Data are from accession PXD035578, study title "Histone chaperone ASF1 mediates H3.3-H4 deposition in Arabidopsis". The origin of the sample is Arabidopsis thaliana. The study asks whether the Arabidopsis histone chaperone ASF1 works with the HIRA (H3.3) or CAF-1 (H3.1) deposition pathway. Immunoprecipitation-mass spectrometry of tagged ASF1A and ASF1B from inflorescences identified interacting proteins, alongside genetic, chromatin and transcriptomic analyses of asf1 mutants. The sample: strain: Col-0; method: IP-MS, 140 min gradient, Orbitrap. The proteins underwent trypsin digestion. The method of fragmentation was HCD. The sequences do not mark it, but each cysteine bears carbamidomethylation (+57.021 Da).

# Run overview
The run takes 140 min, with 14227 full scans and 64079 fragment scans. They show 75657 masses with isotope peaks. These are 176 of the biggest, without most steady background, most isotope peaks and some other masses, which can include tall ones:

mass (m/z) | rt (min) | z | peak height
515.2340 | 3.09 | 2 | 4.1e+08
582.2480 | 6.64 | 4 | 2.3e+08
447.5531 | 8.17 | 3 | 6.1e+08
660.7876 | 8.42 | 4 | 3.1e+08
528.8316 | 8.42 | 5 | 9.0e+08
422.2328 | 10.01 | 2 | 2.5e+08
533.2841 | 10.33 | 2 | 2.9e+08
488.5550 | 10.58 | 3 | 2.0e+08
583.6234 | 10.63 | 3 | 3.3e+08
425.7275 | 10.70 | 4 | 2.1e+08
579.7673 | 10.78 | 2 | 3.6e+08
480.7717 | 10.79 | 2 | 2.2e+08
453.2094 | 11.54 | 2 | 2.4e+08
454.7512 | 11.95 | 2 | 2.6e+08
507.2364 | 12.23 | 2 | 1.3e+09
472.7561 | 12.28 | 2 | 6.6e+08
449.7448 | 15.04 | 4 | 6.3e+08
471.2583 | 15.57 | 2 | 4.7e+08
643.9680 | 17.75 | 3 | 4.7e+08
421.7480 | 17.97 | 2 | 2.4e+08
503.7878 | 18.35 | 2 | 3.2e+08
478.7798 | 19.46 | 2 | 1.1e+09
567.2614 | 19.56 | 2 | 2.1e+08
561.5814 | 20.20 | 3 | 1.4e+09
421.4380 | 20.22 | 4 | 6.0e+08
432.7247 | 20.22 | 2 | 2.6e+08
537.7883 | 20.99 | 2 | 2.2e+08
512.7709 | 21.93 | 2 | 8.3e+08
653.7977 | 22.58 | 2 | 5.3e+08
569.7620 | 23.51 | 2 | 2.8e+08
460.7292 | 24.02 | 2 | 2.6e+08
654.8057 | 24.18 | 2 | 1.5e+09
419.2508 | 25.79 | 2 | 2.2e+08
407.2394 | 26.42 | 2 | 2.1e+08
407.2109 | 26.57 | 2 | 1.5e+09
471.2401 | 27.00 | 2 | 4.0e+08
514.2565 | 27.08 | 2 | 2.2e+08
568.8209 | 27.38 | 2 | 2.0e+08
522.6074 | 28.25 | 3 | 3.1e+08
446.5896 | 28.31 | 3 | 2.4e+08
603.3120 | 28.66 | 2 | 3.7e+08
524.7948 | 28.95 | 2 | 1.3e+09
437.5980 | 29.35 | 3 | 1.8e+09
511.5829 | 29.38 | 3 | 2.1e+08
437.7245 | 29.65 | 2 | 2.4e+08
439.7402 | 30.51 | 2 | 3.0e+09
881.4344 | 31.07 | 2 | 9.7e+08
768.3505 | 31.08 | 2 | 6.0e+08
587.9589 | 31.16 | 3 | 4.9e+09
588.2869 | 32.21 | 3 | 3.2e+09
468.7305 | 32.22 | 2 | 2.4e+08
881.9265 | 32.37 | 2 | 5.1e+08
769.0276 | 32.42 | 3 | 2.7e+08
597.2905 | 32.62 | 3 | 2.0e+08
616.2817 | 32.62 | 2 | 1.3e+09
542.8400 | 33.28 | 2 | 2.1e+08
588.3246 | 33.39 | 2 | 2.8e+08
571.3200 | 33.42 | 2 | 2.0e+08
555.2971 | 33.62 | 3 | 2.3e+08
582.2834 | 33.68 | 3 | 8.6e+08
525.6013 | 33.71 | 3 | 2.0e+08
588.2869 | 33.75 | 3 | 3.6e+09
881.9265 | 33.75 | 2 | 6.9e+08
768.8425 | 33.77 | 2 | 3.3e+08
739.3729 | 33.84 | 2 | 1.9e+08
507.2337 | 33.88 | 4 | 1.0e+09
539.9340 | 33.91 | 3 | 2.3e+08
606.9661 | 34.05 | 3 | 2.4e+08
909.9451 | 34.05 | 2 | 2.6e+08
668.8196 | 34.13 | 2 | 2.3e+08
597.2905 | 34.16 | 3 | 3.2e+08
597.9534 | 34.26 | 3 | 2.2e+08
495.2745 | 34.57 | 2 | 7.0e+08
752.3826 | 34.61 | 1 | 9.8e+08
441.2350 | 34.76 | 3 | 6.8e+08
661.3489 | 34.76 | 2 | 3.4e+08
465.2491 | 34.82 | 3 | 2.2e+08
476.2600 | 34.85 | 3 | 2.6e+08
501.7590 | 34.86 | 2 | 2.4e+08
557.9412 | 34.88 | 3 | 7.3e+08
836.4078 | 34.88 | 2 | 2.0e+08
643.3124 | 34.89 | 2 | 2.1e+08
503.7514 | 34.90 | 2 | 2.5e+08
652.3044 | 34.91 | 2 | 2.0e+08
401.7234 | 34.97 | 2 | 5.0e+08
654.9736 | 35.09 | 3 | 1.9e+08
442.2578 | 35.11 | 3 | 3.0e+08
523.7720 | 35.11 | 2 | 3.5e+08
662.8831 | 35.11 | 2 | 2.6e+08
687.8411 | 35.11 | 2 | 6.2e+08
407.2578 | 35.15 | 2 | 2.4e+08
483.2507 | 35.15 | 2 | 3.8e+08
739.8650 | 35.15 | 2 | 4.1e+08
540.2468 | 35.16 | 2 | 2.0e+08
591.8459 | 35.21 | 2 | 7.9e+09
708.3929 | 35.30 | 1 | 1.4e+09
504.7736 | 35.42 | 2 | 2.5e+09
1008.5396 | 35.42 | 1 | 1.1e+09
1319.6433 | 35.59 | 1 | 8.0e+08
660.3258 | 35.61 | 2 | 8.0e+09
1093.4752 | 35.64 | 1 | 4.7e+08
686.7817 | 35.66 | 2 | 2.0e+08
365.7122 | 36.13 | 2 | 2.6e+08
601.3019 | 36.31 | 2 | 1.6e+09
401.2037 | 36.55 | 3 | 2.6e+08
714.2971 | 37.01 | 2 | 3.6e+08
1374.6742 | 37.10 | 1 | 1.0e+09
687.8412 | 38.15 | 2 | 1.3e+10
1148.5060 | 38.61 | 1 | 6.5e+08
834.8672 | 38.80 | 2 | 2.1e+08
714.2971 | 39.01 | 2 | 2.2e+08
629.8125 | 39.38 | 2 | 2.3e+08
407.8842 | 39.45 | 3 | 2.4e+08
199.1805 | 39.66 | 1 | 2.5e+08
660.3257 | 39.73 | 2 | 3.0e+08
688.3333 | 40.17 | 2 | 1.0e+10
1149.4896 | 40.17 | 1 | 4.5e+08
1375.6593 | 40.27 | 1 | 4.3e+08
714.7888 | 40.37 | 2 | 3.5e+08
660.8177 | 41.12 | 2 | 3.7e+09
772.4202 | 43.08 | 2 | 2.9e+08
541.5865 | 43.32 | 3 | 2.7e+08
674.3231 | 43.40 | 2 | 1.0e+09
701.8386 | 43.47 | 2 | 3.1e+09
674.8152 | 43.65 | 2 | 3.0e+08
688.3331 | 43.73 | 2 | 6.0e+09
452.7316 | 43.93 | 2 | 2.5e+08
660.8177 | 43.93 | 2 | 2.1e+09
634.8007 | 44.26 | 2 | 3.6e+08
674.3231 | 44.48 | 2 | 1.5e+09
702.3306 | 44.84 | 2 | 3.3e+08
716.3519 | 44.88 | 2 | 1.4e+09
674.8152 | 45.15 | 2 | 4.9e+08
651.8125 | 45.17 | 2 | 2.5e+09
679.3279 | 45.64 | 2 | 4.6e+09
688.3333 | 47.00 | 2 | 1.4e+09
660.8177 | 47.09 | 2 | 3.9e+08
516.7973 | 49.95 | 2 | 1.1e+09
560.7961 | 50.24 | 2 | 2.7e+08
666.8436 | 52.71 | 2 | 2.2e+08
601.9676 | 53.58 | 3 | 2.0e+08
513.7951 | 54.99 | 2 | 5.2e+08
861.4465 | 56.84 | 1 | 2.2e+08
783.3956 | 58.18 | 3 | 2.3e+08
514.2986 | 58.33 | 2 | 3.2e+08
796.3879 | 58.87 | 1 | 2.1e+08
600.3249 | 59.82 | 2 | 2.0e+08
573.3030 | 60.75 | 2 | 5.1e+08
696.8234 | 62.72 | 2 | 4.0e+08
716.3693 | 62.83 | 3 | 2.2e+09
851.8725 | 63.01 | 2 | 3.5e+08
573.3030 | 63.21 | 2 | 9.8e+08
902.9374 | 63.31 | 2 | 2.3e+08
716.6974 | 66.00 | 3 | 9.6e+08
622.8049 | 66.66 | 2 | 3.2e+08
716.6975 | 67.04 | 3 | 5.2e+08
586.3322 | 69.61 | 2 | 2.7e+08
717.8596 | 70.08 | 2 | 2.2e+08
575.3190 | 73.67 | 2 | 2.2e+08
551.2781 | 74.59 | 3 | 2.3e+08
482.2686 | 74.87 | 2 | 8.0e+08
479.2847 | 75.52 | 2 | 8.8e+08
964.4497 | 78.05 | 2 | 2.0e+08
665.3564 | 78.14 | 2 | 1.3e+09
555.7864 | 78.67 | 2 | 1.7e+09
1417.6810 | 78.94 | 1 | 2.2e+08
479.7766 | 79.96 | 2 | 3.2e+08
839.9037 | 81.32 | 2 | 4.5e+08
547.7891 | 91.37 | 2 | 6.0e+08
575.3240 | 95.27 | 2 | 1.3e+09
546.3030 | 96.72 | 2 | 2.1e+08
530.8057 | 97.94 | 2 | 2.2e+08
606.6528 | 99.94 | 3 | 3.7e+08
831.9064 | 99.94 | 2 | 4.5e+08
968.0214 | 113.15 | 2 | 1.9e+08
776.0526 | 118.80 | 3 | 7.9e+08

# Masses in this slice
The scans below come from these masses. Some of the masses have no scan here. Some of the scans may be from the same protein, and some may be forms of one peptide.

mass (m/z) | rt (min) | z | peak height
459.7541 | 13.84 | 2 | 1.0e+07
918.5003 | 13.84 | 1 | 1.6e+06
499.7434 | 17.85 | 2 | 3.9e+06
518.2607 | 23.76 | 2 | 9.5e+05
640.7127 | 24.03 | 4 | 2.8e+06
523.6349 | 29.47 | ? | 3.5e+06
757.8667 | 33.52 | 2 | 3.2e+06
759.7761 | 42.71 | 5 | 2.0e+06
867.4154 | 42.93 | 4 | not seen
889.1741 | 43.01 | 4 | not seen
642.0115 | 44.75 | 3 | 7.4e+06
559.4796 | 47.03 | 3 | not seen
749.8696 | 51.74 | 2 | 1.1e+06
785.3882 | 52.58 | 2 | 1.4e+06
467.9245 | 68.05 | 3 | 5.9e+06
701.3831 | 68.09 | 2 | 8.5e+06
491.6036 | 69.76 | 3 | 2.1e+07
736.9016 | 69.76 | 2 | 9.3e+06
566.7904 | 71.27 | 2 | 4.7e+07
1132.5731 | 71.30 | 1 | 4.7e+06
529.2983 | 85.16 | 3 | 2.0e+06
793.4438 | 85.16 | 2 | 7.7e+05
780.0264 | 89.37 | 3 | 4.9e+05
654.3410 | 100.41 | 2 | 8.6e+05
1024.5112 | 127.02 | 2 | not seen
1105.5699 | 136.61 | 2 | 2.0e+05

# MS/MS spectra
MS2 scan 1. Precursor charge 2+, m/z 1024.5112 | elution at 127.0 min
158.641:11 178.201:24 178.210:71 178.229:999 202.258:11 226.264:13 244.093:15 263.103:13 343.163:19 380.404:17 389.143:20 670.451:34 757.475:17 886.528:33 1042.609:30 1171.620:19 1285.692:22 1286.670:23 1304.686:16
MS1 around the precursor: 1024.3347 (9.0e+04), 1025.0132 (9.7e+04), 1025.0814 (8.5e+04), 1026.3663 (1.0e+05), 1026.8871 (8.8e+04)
Assignments:
y6 670.451
y7 +S 757.475
y8 +E 886.528
y10 +GV 1042.609
y12 +NE 1285.692
b2 +DF 263.103
b4-H2O 389.143
Top candidate: DFGSLNENEGVESPLSLLK, 0.90
Source protein: Beta-1,4-xylosyltransferase IRX14 (IRX14, Q8L707)

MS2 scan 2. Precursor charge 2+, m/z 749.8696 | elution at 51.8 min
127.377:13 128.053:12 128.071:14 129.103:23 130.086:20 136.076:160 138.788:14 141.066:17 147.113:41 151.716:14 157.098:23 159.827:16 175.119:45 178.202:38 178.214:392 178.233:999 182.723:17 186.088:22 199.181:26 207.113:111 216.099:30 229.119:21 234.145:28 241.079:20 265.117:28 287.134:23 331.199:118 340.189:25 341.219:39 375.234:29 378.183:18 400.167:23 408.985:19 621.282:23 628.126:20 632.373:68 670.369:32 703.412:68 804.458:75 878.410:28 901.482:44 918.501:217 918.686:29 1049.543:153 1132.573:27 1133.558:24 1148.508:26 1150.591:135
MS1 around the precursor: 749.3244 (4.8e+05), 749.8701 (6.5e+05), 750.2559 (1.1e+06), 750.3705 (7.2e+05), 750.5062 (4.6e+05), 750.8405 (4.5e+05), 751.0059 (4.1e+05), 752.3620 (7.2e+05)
Assignments:
y1 +R 175.119
y3 +TV 375.234
y6 +SAV 632.373
y7 +A 703.412
y8 +T 804.458
y9 +N 918.501
y10 +M 1049.543
y11 +T 1150.591
b3 +GGA 186.088
y9-NH3 901.482
y11-H2O 1132.573
y11-NH3 1133.558
internal NTA 287.134
imm(Y) 136.076
Top candidate: GGAYTMNTASAVTVR, 0.99
Source protein: Large ribosomal subunit protein eL43z (RPL37AB, Q9SRK6) (or a close relative)

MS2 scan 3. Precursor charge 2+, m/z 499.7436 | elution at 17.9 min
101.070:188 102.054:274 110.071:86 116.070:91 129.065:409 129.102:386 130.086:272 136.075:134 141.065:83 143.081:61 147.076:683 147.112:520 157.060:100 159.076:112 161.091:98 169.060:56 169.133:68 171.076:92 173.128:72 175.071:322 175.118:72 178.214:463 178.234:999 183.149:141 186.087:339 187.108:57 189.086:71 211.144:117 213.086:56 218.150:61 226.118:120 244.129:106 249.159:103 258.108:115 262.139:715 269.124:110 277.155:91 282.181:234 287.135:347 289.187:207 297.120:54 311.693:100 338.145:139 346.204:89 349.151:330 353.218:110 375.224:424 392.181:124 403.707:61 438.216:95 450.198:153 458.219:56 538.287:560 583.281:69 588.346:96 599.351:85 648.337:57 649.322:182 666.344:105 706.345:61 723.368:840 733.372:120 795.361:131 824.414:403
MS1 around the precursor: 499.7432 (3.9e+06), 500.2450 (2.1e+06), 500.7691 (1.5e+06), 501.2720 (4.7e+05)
Assignments:
y1 +K 147.112
y2 +D 262.139
y3 +L 375.224
y4 +Y 538.287
y5 +Q 666.344
y6 +G 723.368
y7 +T 824.414
b2 +SS 175.071
y1-H2O 129.102
y1-NH3 130.086
y2-H2O 244.129
y5-H2O 648.337
y5-NH3 649.322
y6-NH3 706.345
y7-H2O 2+ 403.707
b2-H2O 157.060
b3-H2O 258.108
a2 147.076
internal TG-H2O 141.065
internal TG 159.076
internal ST-CO 161.091
internal ST-H2O 171.076
internal GQ 186.087
internal ST 189.086
internal YL-CO 249.159
internal TGQ-H2O 269.124
internal YL 277.155
internal TGQ 287.135
internal GQY 349.151
internal YLD 392.181
internal TGQY 450.198
imm(Q) 101.070
imm(Y) 136.075
Top candidate: SSTGQYLDK, 0.99
Source protein: Nodulin-related protein 2 (At1g13930, Q9XI93)

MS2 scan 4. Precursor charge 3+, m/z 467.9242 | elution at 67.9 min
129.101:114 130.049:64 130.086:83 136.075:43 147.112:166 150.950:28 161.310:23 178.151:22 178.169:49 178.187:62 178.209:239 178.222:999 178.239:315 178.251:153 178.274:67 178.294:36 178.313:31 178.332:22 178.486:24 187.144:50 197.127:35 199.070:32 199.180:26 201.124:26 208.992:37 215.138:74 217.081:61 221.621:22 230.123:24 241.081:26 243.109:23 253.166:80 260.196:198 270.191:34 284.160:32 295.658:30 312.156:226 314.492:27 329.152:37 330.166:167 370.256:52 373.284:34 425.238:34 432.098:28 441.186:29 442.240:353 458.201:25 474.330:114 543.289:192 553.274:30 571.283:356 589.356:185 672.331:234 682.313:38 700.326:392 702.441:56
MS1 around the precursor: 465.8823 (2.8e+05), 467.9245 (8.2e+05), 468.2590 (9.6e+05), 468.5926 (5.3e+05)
Assignments:
y1 +K 147.112
y2 +I 260.196
y3 +L 373.284
y3 2+ 187.144
y4 +T 474.330
y5 +D 589.356
y6 +L 702.441
b2 +IR 270.191
b4 +GD 442.240
b4 2+ 221.621
b5 +E 571.283
b6 +E 700.326
y1-H2O 129.101
y1-NH3 130.086
b2-NH3 253.166
b5-H2O 553.274
b6-H2O 682.313
a5 543.289
a6 672.331
internal LDT-H2O 312.156
internal LDT 330.166
internal RGDE 458.201
Top candidate: IRGDEELDTLIK, 0.99
Source protein: Histone H2A variant 1 (H2AV, O23628) (or a close relative)

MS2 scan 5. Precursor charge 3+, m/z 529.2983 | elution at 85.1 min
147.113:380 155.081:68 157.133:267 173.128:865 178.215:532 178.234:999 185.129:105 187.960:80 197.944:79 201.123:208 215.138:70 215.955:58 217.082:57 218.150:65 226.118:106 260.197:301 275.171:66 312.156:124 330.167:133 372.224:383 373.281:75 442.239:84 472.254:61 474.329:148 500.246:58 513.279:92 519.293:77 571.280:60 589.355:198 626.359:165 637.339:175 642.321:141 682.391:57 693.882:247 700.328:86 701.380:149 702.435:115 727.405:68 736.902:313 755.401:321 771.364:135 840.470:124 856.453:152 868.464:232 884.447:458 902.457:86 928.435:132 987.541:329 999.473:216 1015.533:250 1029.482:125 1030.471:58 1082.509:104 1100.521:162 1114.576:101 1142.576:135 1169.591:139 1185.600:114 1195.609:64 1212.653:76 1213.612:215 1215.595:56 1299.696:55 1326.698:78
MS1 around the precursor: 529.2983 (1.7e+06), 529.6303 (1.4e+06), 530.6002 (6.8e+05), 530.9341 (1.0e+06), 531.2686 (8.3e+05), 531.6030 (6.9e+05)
Compared with scan 4, this peptide measures about 184.12 Da heavier. Recurring here: that scan's y1, y2, y3, y4, y5 and y6. Moved by the same mass: scan 4's b4 to 626.359 (b6 here), b5 to 755.401 (b7 here), b6 to 884.447 (b8 here).
Assignments:
y1 +K 147.113
y2 +I 260.197
y3 +L 373.281
y4 +T 474.329
y5 +D 589.355
y6 +L 702.435
y12 2+ 701.380
y13 2+ +A 736.902
b2 +LA 185.129
b6 626.359
b7 +E 755.401
b8 +E 884.447
b11 +LDT 1213.612
b12 +L 1326.698
y8-NH3 2+ 472.254
y10-H2O 1114.576
b11-H2O 1195.609
a2 157.133
a7 727.405
a8 856.453
internal LDT-H2O 312.156
internal LDT 330.167
internal IRGD 442.239
Top candidate: LAIRGDEELDTLIK, 0.99
Source protein: Histone H2A variant 1 (H2AV, O23628) (or a close relative)

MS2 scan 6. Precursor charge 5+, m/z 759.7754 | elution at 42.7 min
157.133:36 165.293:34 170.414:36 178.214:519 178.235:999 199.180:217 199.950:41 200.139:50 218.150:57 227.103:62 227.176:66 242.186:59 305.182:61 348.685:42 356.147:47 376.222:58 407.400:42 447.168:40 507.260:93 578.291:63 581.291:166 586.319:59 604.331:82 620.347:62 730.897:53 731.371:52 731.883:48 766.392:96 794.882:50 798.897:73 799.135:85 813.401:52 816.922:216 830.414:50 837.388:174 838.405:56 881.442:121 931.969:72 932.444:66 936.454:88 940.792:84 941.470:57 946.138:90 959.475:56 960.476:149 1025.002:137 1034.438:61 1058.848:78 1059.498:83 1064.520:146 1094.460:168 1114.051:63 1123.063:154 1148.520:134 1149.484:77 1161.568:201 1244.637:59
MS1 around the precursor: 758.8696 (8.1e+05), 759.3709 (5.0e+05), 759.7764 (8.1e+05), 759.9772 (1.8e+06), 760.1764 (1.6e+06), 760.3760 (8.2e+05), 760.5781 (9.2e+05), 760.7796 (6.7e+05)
Assignments:
y2 +AK 218.150
y3 +S 305.182
y4 +A 376.222
y5 +M 507.260
y6 +L 620.347
y15 2+ 766.392
y16 2+ +T 816.922
y17 2+ +E 881.442
y18 2+ +T 931.969
y19 2+ +G 960.476
y20 2+ +E 1025.002
y22 2+ +PV 1123.063
y27 3+ 946.138
y30 3+ +PEE 1064.520
b2 +KL 242.186
b6 604.331
b8 +PE 830.414
b9 +E 959.475
y2-H2O 200.139
y7-H2O 731.371
y22-H2O 2+ 1114.051
b6-H2O 586.319
b8-NH3 813.401
b9-H2O 941.470
internal PEE 356.147
Top candidate: KLSSSTPEEPDHNKPVEGTETATRPATNAELMASAK, 0.90
Source protein: Nodulin-related protein 2 (At1g13930, Q9XI93)

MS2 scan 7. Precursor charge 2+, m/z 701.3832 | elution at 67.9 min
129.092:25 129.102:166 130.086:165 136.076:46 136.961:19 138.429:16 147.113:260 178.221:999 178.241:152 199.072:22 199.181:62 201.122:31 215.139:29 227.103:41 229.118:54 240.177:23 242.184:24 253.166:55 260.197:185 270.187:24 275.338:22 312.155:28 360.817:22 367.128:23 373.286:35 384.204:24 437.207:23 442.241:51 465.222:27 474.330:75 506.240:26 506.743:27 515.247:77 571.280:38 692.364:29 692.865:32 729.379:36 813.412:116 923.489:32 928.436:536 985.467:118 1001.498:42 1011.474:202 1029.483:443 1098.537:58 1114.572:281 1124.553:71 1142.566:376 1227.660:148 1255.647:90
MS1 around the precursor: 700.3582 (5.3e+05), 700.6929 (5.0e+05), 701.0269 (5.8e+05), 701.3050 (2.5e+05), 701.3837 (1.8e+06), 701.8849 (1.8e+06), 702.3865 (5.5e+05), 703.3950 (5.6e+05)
The same neutral mass as scan 4, in a different charge state and at about the same time. The peaks in common include scan 4's b2, b4, b5, y1, y2, y3 and y4.
Assignments:
y1 +K 147.113
y2 +I 260.197
y3 +L 373.286
y4 +T 474.330
b2 +IR 270.187
b4 +GD 442.241
b5 +E 571.280
b7 +EL 813.412
b8 +D 928.436
b9 +T 1029.483
b9 2+ 515.247
b10 +L 1142.566
b11 +I 1255.647
y1-H2O 129.102
y1-NH3 130.086
y2-H2O 242.184
y10-H2O 1114.572
b2-NH3 253.166
b9-H2O 1011.474
b9-H2O 2+ 506.240
b10-H2O 1124.553
a11 1227.660
p-NH3 2+ 692.865
internal LD-CO 201.122
internal TL 215.139
internal LD 229.118
b9-H2O 2+ iso1 506.743
Top candidate: IRGDEELDTLIK, 0.99
Source protein: Histone H2A variant 1 (H2AV, O23628) (or a close relative)

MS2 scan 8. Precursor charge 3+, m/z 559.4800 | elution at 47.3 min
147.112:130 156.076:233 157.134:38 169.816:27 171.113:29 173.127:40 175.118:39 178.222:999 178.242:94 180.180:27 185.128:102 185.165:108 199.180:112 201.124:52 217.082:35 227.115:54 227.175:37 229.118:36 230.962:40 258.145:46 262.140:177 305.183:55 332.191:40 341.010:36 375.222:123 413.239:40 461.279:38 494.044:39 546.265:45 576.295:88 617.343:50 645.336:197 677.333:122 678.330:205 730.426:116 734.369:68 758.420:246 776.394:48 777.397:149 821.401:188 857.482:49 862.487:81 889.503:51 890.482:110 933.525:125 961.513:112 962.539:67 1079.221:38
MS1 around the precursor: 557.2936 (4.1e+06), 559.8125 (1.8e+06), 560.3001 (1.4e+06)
Assignments: no assignments
Top candidate: not identified

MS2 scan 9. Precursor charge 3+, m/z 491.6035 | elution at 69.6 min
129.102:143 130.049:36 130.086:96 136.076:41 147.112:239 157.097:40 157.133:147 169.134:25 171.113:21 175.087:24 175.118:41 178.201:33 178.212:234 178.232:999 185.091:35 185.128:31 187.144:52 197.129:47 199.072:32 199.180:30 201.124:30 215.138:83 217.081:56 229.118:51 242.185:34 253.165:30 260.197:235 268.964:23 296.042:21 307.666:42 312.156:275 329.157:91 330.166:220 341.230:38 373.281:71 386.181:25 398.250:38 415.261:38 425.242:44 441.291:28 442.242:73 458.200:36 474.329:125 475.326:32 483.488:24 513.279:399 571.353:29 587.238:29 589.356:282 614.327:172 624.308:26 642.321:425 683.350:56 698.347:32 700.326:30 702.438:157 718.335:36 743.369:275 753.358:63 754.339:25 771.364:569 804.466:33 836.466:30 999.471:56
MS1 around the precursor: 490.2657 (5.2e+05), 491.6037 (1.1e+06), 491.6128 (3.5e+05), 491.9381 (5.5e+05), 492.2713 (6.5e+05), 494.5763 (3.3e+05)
Compared with scan 7, this peptide measures about 71.04 Da heavier. Recurring here: that scan's y1, y2, y3 and y4. Moved by the same mass: scan 7's b2 to 341.230 (b3 here), b4 to 513.279 (b5 here), b5 to 642.321 (b6 here), b8 to 999.471 (b9 here).
Assignments:
y1 +K 147.112
y2 +I 260.197
y3 +L 373.281
y3 2+ 187.144
y4 +T 474.329
y5 +D 589.356
y6 +L 702.438
b2 +AI 185.128
b3 +R 341.230
b4 +G 398.250
b5 +D 513.279
b6 +E 642.321
b7 +E 771.364
b9 +LD 999.471
y1-H2O 129.102
y1-NH3 130.086
y2-H2O 242.185
b6-H2O 624.308
b7-H2O 753.358
b7-NH3 754.339
a2 157.133
a6 614.327
a7 743.369
internal TL-H2O 197.129
internal DT-H2O 199.072
internal LD-CO 201.124
internal TL 215.138
internal DT 217.081
internal LD 229.118
internal LDT-H2O 312.156
internal RGD 329.157
internal LDT 330.166
internal IRGD 442.242
internal RGDE 458.200
Top candidate: AIRGDEELDTLIK, 0.99
Source protein: Histone H2A variant 1 (H2AV, O23628) (or a close relative)

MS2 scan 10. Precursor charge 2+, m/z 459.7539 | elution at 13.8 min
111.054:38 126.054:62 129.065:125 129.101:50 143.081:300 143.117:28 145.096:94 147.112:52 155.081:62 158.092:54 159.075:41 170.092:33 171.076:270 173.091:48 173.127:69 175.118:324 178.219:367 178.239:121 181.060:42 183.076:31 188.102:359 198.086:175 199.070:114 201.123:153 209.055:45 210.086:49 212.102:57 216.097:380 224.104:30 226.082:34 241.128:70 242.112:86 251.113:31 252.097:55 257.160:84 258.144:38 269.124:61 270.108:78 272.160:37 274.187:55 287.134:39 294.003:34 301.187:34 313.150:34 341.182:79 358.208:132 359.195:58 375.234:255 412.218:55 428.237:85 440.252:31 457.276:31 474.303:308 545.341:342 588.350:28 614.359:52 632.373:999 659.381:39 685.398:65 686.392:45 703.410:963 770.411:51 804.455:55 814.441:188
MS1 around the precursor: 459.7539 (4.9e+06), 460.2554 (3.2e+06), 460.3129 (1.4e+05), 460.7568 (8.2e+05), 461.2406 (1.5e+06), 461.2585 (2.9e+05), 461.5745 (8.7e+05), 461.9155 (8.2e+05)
Compared with scan 2, the neutral mass is about 580.23 Da lighter. Shared peaks include scan 2's y1, y3, y6, y7 and y8.
Assignments:
y1 +R 175.118
y2 +V 274.187
y3 +T 375.234
y4 +V 474.303
y5 +A 545.341
y6 +S 632.373
y7 +A 703.410
y8 +T 804.455
b2 +NT 216.097
b3 +A 287.134
y1-NH3 158.092
y2-NH3 257.160
y3-NH3 358.208
y4-NH3 457.276
y6-H2O 614.359
y7-H2O 685.398
b2-H2O 198.086
b2-NH3 199.070
b3-H2O 269.124
b3-NH3 270.108
a2 188.102
internal TA-CO 145.096
internal TA-H2O 155.081
internal AS 159.075
internal TA 173.091
internal VT-CO 173.127
internal VT 201.123
internal SAV 258.144
internal AVT 272.160
internal SAVT 359.195
Top candidate: NTASAVTVR, 0.99
Source protein: Large ribosomal subunit protein eL43z (RPL37AB, Q9SRK6) (or a close relative)

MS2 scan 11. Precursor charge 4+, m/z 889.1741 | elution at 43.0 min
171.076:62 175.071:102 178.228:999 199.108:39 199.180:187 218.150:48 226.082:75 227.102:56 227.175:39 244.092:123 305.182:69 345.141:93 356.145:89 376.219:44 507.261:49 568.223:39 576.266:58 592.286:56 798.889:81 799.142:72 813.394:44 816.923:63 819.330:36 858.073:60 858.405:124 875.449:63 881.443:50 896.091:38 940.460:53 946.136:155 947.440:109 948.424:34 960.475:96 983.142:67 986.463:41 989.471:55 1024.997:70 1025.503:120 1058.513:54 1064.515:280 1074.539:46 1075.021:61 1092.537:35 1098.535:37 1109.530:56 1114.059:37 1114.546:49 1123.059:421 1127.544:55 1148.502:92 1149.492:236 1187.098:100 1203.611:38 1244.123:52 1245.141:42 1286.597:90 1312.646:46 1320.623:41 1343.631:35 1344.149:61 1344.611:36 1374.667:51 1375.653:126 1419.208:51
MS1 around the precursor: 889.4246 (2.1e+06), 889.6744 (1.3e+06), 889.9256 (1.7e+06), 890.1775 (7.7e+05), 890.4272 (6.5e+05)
Relative to scan 6, this peptide measures about 241.17 Da lighter. The peaks in common include that scan's y5, y16 2+, y17 2+, y19 2+, y20 2+, y22 2+, y27 3+ and y30 3+.
Assignments:
y2 +AK 218.150
y3 +S 305.182
y4 +A 376.219
y5 +M 507.261
y12 1203.611
y16 2+ 816.923
y17 2+ +E 881.443
y19 2+ +GT 960.475
y20 2+ +E 1024.997
y21 2+ +V 1074.539
y22 2+ +P 1123.059
y23 2+ +K 1187.098
y24 2+ +N 1244.123
y25 2+ +H 1312.646
y25 3+ 875.449
y27 3+ +PD 946.136
y30 3+ +PEE 1064.515
b2 +SS 175.071
y22-H2O 2+ 1114.059
y22-NH3 2+ 1114.546
b3-H2O 244.092
b4-H2O 345.141
internal PEE 356.145
internal PEEPD 568.223
internal PDHNK 592.286
y20 2+ iso1 1025.503
Top candidate: SSSTPEEPDHNKPVEGTETATRPATNAELMASAK, 0.99
Source protein: Nodulin-related protein 2 (At1g13930, Q9XI93)

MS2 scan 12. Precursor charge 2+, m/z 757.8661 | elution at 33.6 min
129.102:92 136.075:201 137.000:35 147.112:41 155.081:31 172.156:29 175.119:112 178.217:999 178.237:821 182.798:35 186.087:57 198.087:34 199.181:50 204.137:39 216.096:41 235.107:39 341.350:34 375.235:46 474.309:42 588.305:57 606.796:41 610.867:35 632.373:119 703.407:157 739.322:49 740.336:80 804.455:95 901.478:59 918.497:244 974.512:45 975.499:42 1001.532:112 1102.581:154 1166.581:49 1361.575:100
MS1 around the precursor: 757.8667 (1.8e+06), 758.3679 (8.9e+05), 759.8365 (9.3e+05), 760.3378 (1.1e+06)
Against scan 2, the neutral mass is about 15.99 Da heavier. Recurring here: that scan's b3, y1, y3, y6, y7, y8 and y9. Moved by the same mass: that scan's y11 to 1166.581.
Assignments:
y1 +R 175.119
y3 +TV 375.235
y6 +SAV 632.373
y7 +A 703.407
y8 +T 804.455
y9 +N 918.497
y11 +TM(+15.99) 1166.581
b3 +GGA 186.087
y9-NH3 901.478
y10-CH4SO 1001.532
y11-CH4SO 1102.581
imm(Y) 136.075
Top candidate: GGAYTM(+15.99)NTASAVTVR, 0.99
Source protein: Large ribosomal subunit protein eL43z (RPL37AB, Q9SRK6) (or a close relative)

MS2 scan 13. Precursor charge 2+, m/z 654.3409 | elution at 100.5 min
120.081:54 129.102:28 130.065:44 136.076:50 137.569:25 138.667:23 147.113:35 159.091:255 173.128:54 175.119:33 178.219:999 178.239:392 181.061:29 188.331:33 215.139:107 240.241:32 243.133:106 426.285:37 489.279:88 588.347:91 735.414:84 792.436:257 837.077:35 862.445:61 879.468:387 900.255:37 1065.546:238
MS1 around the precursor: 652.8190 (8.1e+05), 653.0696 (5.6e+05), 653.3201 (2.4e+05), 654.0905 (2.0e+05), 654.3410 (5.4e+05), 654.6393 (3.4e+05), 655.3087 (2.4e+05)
Assignments:
y1 +R 175.119
y4 +LNS 489.279
y5 +V 588.347
y6 +F 735.414
y7 +G 792.436
y8 +S 879.468
y9 +W 1065.546
b2 +LE 243.133
y8-NH3 862.445
a2 215.139
imm(F) 120.081
imm(W) 159.091
Top candidate: LEWSGFVLNSR, 0.99
Source protein: Beta-1,4-xylosyltransferase IRX14 (IRX14, Q8L707)

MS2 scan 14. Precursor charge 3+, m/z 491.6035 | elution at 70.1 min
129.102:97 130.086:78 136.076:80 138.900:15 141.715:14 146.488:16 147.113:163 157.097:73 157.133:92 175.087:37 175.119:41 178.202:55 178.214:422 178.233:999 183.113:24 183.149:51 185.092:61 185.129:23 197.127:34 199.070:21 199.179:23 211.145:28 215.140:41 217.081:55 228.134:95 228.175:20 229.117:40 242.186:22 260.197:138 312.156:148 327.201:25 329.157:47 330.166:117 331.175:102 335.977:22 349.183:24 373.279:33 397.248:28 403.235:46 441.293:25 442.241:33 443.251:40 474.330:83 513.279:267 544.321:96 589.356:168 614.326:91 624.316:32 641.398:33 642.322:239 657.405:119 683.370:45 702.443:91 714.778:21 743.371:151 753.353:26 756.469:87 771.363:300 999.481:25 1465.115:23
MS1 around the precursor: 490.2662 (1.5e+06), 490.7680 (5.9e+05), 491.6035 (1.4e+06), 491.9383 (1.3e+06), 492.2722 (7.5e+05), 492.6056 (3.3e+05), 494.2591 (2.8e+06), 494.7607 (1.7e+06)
The same precursor as scan 9 and at about the same time. The peaks in common include that scan's b7, b9, y1, y2, y3, y4, y5 and y6.
Assignments:
y1 +K 147.113
y2 +I 260.197
y3 +L 373.279
y4 +T 474.330
y5 +D 589.356
y6 +L 702.443
b2 +AI 185.129
b5 +RGD 513.279
b6 +E 642.322
b7 +E 771.363
b9 +LD 999.481
y1-H2O 129.102
y1-NH3 130.086
y2-H2O 242.186
b6-H2O 624.316
b7-H2O 753.353
a2 157.133
a6 614.326
a7 743.371
internal LDT-H2O 312.156
internal RGD 329.157
internal LDT 330.166
internal IRGD 442.241
internal LDTL 443.251
Top candidate: AIRGDEELDTLIK, 0.99
Source protein: Histone H2A variant 1 (H2AV, O23628) (or a close relative)

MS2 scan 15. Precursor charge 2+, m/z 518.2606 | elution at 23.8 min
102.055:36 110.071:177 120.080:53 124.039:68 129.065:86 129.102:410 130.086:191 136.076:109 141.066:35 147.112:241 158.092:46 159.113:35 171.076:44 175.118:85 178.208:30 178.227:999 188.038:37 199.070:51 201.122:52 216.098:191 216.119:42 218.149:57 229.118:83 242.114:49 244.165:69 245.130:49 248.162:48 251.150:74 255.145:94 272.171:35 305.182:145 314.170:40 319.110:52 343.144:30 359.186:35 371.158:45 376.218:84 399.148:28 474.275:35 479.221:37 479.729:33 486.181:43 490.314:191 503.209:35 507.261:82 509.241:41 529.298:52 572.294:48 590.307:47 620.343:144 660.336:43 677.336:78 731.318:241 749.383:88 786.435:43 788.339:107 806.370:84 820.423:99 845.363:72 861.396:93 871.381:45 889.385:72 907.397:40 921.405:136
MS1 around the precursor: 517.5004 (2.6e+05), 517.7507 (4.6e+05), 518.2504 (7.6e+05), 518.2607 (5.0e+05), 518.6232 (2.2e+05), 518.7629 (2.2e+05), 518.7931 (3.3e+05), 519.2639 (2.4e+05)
Relative to scan 11, the neutral mass is about 2518.16 Da lighter. Recurring here: scan 11's y2, y3, y4 and y5.
Assignments:
y1 +K 147.112
y2 +A 218.149
y3 +S 305.182
y4 +A 376.218
y5 +M 507.261
y6 +L 620.343
y7 +E 749.383
y8 +A 820.423
b2 +TN 216.098
y1-H2O 129.102
y1-NH3 130.086
y2-NH3 201.122
y5-H2O 2+ 245.130
b2-NH3 199.070
b4-NH3 399.148
internal AEL 314.170
imm(E) 102.055
Top candidate: TNAELMASAK, 0.99
Source protein: Nodulin-related protein 2 (At1g13930, Q9XI93) (or a close relative)

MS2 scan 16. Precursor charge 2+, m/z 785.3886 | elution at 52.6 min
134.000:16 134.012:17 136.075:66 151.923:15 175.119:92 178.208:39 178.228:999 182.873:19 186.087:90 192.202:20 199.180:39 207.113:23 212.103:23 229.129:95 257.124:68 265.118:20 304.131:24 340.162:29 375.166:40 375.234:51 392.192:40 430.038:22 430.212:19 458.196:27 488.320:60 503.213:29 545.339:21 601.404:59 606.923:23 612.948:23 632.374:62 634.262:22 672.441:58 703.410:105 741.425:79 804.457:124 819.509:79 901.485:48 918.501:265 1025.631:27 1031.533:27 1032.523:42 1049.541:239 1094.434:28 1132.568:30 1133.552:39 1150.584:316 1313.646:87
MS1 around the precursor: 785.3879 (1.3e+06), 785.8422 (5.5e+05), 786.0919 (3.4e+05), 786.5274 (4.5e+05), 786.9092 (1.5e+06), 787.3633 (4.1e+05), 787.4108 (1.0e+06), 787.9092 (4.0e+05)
Against scan 2, the neutral mass is about 71.04 Da heavier. Recurring here: that scan's y1, y3, y6, y7, y8, y9, y10 and y11. Shifted by that mass: that scan's b3 to 257.124 (b4 here).
Assignments:
y1 +R 175.119
y3 +TV 375.234
y5 +AV 545.339
y6 +S 632.374
y7 +A 703.410
y8 +T 804.457
y9 +N 918.501
y10 +M 1049.541
y11 +T 1150.584
y12 +Y 1313.646
b3 +AGG 186.087
b4 +A 257.124
y10-H2O 1031.533
y10-NH3 1032.523
y11-H2O 1132.568
y11-NH3 1133.552
b7-H2O 634.262
a4 229.129
internal YT 265.118
imm(Y) 136.075
Top candidate: AGGAYTMNTASAVTVR, 0.99
Source protein: Large ribosomal subunit protein eL43z (RPL37AB, Q9SRK6) (or a close relative)

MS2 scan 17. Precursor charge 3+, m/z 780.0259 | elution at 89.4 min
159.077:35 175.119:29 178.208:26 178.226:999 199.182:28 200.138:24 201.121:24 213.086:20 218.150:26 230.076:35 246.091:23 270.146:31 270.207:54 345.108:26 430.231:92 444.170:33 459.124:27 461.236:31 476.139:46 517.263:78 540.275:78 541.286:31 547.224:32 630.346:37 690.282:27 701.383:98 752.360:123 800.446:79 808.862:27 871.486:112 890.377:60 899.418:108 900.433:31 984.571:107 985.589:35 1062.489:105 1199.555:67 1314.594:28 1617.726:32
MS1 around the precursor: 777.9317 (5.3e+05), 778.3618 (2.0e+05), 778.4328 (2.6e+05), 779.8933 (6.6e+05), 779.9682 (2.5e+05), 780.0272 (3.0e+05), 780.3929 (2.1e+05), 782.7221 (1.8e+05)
Assignments:
y1 +R 175.119
y4 +TTY 540.275
y6 +PD 752.360
y7 +F 899.418
y8 +Y 1062.489
y9 +H 1199.555
y10 +D 1314.594
y14 2+ 808.862
y15 2+ +Y 890.377
b2 +TG 159.077
Top candidate: TGLSSLYGSSADHYFPDTTYR, 0.99
Source protein: Zinc finger CCCH domain-containing protein 37 (HUA1, Q941Q3)

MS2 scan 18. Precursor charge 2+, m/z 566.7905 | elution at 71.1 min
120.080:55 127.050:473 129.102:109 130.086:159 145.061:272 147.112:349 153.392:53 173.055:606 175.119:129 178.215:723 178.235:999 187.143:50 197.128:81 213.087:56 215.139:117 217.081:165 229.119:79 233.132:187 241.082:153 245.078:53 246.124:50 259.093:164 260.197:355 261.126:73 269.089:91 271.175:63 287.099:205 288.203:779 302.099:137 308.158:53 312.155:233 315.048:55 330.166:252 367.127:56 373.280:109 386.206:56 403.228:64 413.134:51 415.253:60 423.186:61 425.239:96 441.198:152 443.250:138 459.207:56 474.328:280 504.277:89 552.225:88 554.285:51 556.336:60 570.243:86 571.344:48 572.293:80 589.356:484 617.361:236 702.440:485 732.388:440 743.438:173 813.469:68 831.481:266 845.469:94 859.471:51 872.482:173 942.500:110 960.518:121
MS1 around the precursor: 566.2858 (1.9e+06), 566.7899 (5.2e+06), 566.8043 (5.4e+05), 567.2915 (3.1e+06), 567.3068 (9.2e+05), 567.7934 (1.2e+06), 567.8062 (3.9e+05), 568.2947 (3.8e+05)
Relative to scan 4, the neutral mass is about 269.18 Da lighter. The peaks in common include scan 4's y1, y2, y3, y4, y5 and y6. Shifted by that mass: that scan's b4 to 173.055 (b2 here), b5 to 302.099 (b3 here).
Assignments:
y1 +K 147.112
y2 +I 260.197
y3 +L 373.280
y4 +T 474.328
y5 +D 589.356
y6 +L 702.440
y7 +E 831.481
y8 +E 960.518
b2 +GD 173.055
b3 +E 302.099
y1-H2O 129.102
y1-NH3 130.086
y5-H2O 571.344
y7-H2O 813.469
b4-H2O 413.134
a2 145.061
internal LDT-H2O 312.155
internal LDT 330.166
internal LDTL 443.250
internal ELDT 459.207
Top candidate: GDEELDTLIK, 0.99
Source protein: Histone H2A variant 1 (H2AV, O23628) (or a close relative)

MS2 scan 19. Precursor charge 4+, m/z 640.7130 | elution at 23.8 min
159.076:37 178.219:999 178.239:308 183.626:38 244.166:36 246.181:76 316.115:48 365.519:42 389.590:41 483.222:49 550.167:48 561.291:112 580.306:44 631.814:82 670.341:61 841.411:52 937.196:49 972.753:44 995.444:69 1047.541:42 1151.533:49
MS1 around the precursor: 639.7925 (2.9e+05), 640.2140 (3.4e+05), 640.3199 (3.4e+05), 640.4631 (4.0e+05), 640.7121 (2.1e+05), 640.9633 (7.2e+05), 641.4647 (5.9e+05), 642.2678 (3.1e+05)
Assignments: no assignments
Top candidate: unknown

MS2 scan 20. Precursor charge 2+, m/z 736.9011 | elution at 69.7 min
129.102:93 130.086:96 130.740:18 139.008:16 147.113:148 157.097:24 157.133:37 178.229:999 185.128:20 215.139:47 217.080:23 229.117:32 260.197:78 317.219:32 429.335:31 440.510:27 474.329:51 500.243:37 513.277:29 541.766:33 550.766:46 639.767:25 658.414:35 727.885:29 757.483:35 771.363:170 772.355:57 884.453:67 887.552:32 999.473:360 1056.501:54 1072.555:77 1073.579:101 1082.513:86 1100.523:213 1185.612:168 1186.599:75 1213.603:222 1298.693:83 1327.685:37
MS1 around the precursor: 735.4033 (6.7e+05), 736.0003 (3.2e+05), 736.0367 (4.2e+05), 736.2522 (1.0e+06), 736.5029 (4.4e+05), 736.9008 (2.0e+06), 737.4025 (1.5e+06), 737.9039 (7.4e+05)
Same neutral mass as scan 9, at another charge and at about the same time. Shared peaks include that scan's b2, b5, b7, b9, y1, y2 and y4.
Assignments:
y1 +K 147.113
y2 +I 260.197
y4 +TL 474.329
b2 +AI 185.128
b5 +RGD 513.277
b7 +EE 771.363
b8 +L 884.453
b9 +D 999.473
b9 2+ 500.243
b10 +T 1100.523
b10 2+ 550.766
b11 +L 1213.603
y1-H2O 129.102
y1-NH3 130.086
b10-H2O 1082.513
a2 157.133
a11 1185.612
internal TL 215.139
internal DT 217.080
internal LD 229.117
Top candidate: AIRGDEELDTLIK, 0.99
Source protein: Histone H2A variant 1 (H2AV, O23628) (or a close relative)

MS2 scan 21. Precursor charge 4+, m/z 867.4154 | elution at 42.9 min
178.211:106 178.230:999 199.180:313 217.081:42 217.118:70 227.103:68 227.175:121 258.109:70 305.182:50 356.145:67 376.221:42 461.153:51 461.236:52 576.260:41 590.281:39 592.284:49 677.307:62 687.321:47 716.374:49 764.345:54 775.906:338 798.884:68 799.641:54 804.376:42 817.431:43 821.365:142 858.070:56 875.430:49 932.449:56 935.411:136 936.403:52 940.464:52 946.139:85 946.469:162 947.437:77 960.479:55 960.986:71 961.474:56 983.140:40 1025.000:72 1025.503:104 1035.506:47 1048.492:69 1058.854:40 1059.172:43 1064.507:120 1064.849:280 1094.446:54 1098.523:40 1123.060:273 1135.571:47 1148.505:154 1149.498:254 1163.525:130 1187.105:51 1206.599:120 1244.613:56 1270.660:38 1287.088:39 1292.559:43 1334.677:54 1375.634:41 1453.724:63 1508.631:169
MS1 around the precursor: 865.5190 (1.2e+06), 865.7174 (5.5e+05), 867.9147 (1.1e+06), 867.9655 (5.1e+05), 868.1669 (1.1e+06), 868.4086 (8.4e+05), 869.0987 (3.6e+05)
Relative to scan 11, the neutral mass is about 87.03 Da lighter. Shared peaks include that scan's y4, y19 2+, y20 2+, y22 2+, y23 2+, y25 3+, y27 3+ and y30 3+.
Assignments:
y3 +SAK 305.182
y4 +A 376.221
y10 1035.506
y19 2+ 960.479
y20 2+ +E 1025.000
y22 2+ +PV 1123.060
y23 2+ +K 1187.105
y25 3+ +HN 875.430
y27 3+ +PD 946.139
y30 3+ +PEE 1064.507
b10 1094.446
b3-H2O 258.109
y27 3+ iso1 946.469
y19 2+ iso1 960.986
y20 2+ iso1 1025.503
y30 3+ iso1 1064.849
Top candidate: SSTPEEPDHNKPVEGTETATRPATNAELMASAK, 0.90
Source protein: Nodulin-related protein 2 (At1g13930, Q9XI93)

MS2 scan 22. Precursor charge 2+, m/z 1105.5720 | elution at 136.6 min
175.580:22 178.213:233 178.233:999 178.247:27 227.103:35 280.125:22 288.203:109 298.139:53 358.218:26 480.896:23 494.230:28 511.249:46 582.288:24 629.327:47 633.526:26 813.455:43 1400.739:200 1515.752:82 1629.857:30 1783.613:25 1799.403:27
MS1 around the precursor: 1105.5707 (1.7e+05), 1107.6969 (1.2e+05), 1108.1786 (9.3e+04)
Assignments:
y2 +LR 288.203
y5 +PED 629.327
y7 +AL 813.455
y12 1400.739
y13 +D 1515.752
b3 +APE 298.139
b5 +VN 511.249
b6 +A 582.288
b3-H2O 280.125
b5-NH3 494.230
Top candidate: APEVNAIDPTFLEALPEDLR, 0.90
Source protein: E3 ubiquitin-protein ligase UPL1 (UPL1, Q8GY23) (or a close relative)

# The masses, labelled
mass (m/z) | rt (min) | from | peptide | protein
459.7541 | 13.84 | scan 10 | NTASAVTVR | RPL37AB (or a close relative)
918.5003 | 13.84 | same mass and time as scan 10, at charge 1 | NTASAVTVR | RPL37AB (or a close relative)
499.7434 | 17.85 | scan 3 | SSTGQYLDK | At1g13930
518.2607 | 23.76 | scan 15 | TNAELMASAK | At1g13930 (or a close relative)
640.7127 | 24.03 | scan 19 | no label | -
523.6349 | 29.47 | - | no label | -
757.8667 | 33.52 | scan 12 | GGAYTM(+15.99)NTASAVTVR | RPL37AB (or a close relative)
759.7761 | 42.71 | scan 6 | KLSSSTPEEPDHNKPVEGTETATRPATNAELMASAK | At1g13930
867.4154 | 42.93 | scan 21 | SSTPEEPDHNKPVEGTETATRPATNAELMASAK | At1g13930
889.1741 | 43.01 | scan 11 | SSSTPEEPDHNKPVEGTETATRPATNAELMASAK | At1g13930
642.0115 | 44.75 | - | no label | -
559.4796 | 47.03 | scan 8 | no label | -
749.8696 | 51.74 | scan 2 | GGAYTMNTASAVTVR | RPL37AB (or a close relative)
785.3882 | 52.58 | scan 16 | AGGAYTMNTASAVTVR | RPL37AB (or a close relative)
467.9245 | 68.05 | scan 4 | IRGDEELDTLIK | H2AV (or a close relative)
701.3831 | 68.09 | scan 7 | IRGDEELDTLIK | H2AV (or a close relative)
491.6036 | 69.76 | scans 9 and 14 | AIRGDEELDTLIK | H2AV (or a close relative)
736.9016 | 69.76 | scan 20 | AIRGDEELDTLIK | H2AV (or a close relative)
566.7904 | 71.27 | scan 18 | GDEELDTLIK | H2AV (or a close relative)
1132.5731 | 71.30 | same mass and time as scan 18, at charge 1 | GDEELDTLIK | H2AV (or a close relative)
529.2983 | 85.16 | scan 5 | LAIRGDEELDTLIK | H2AV (or a close relative)
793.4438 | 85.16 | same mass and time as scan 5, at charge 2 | LAIRGDEELDTLIK | H2AV (or a close relative)
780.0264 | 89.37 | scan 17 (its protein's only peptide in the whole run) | TGLSSLYGSSADHYFPDTTYR | HUA1 (rests on one peptide)
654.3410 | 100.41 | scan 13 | LEWSGFVLNSR | IRX14
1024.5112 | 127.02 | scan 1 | DFGSLNENEGVESPLSLLK | IRX14
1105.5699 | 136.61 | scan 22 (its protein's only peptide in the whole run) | APEVNAIDPTFLEALPEDLR | UPL1 (or a close relative) (rests on one peptide)

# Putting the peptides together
- Scans 1 and 13: 2 peptides of Beta-1,4-xylosyltransferase IRX14 (IRX14, Q8L707). These scans cover residues 361-371 and 386-404 of its 525 residues.
- Scans 2, 10, 12 and 16: 3 peptides of Large ribosomal subunit protein eL43z (RPL37AB, Q9SRK6). These scans cover residues 65-80 of its 92 residues. Each could also come from a close relative.
- Scans 3, 6, 11, 15 and 21: 5 peptides of Nodulin-related protein 2 (At1g13930, Q9XI93). These scans cover residues 10-45 and 88-96 of its 155 residues. 1 of the peptides could also come from a close relative.
- Scans 4, 5, 7, 9, 14, 18 and 20: 4 peptides of Histone H2A variant 1 (H2AV, O23628). These scans cover residues 100-113 of its 136 residues. Each could also come from a close relative.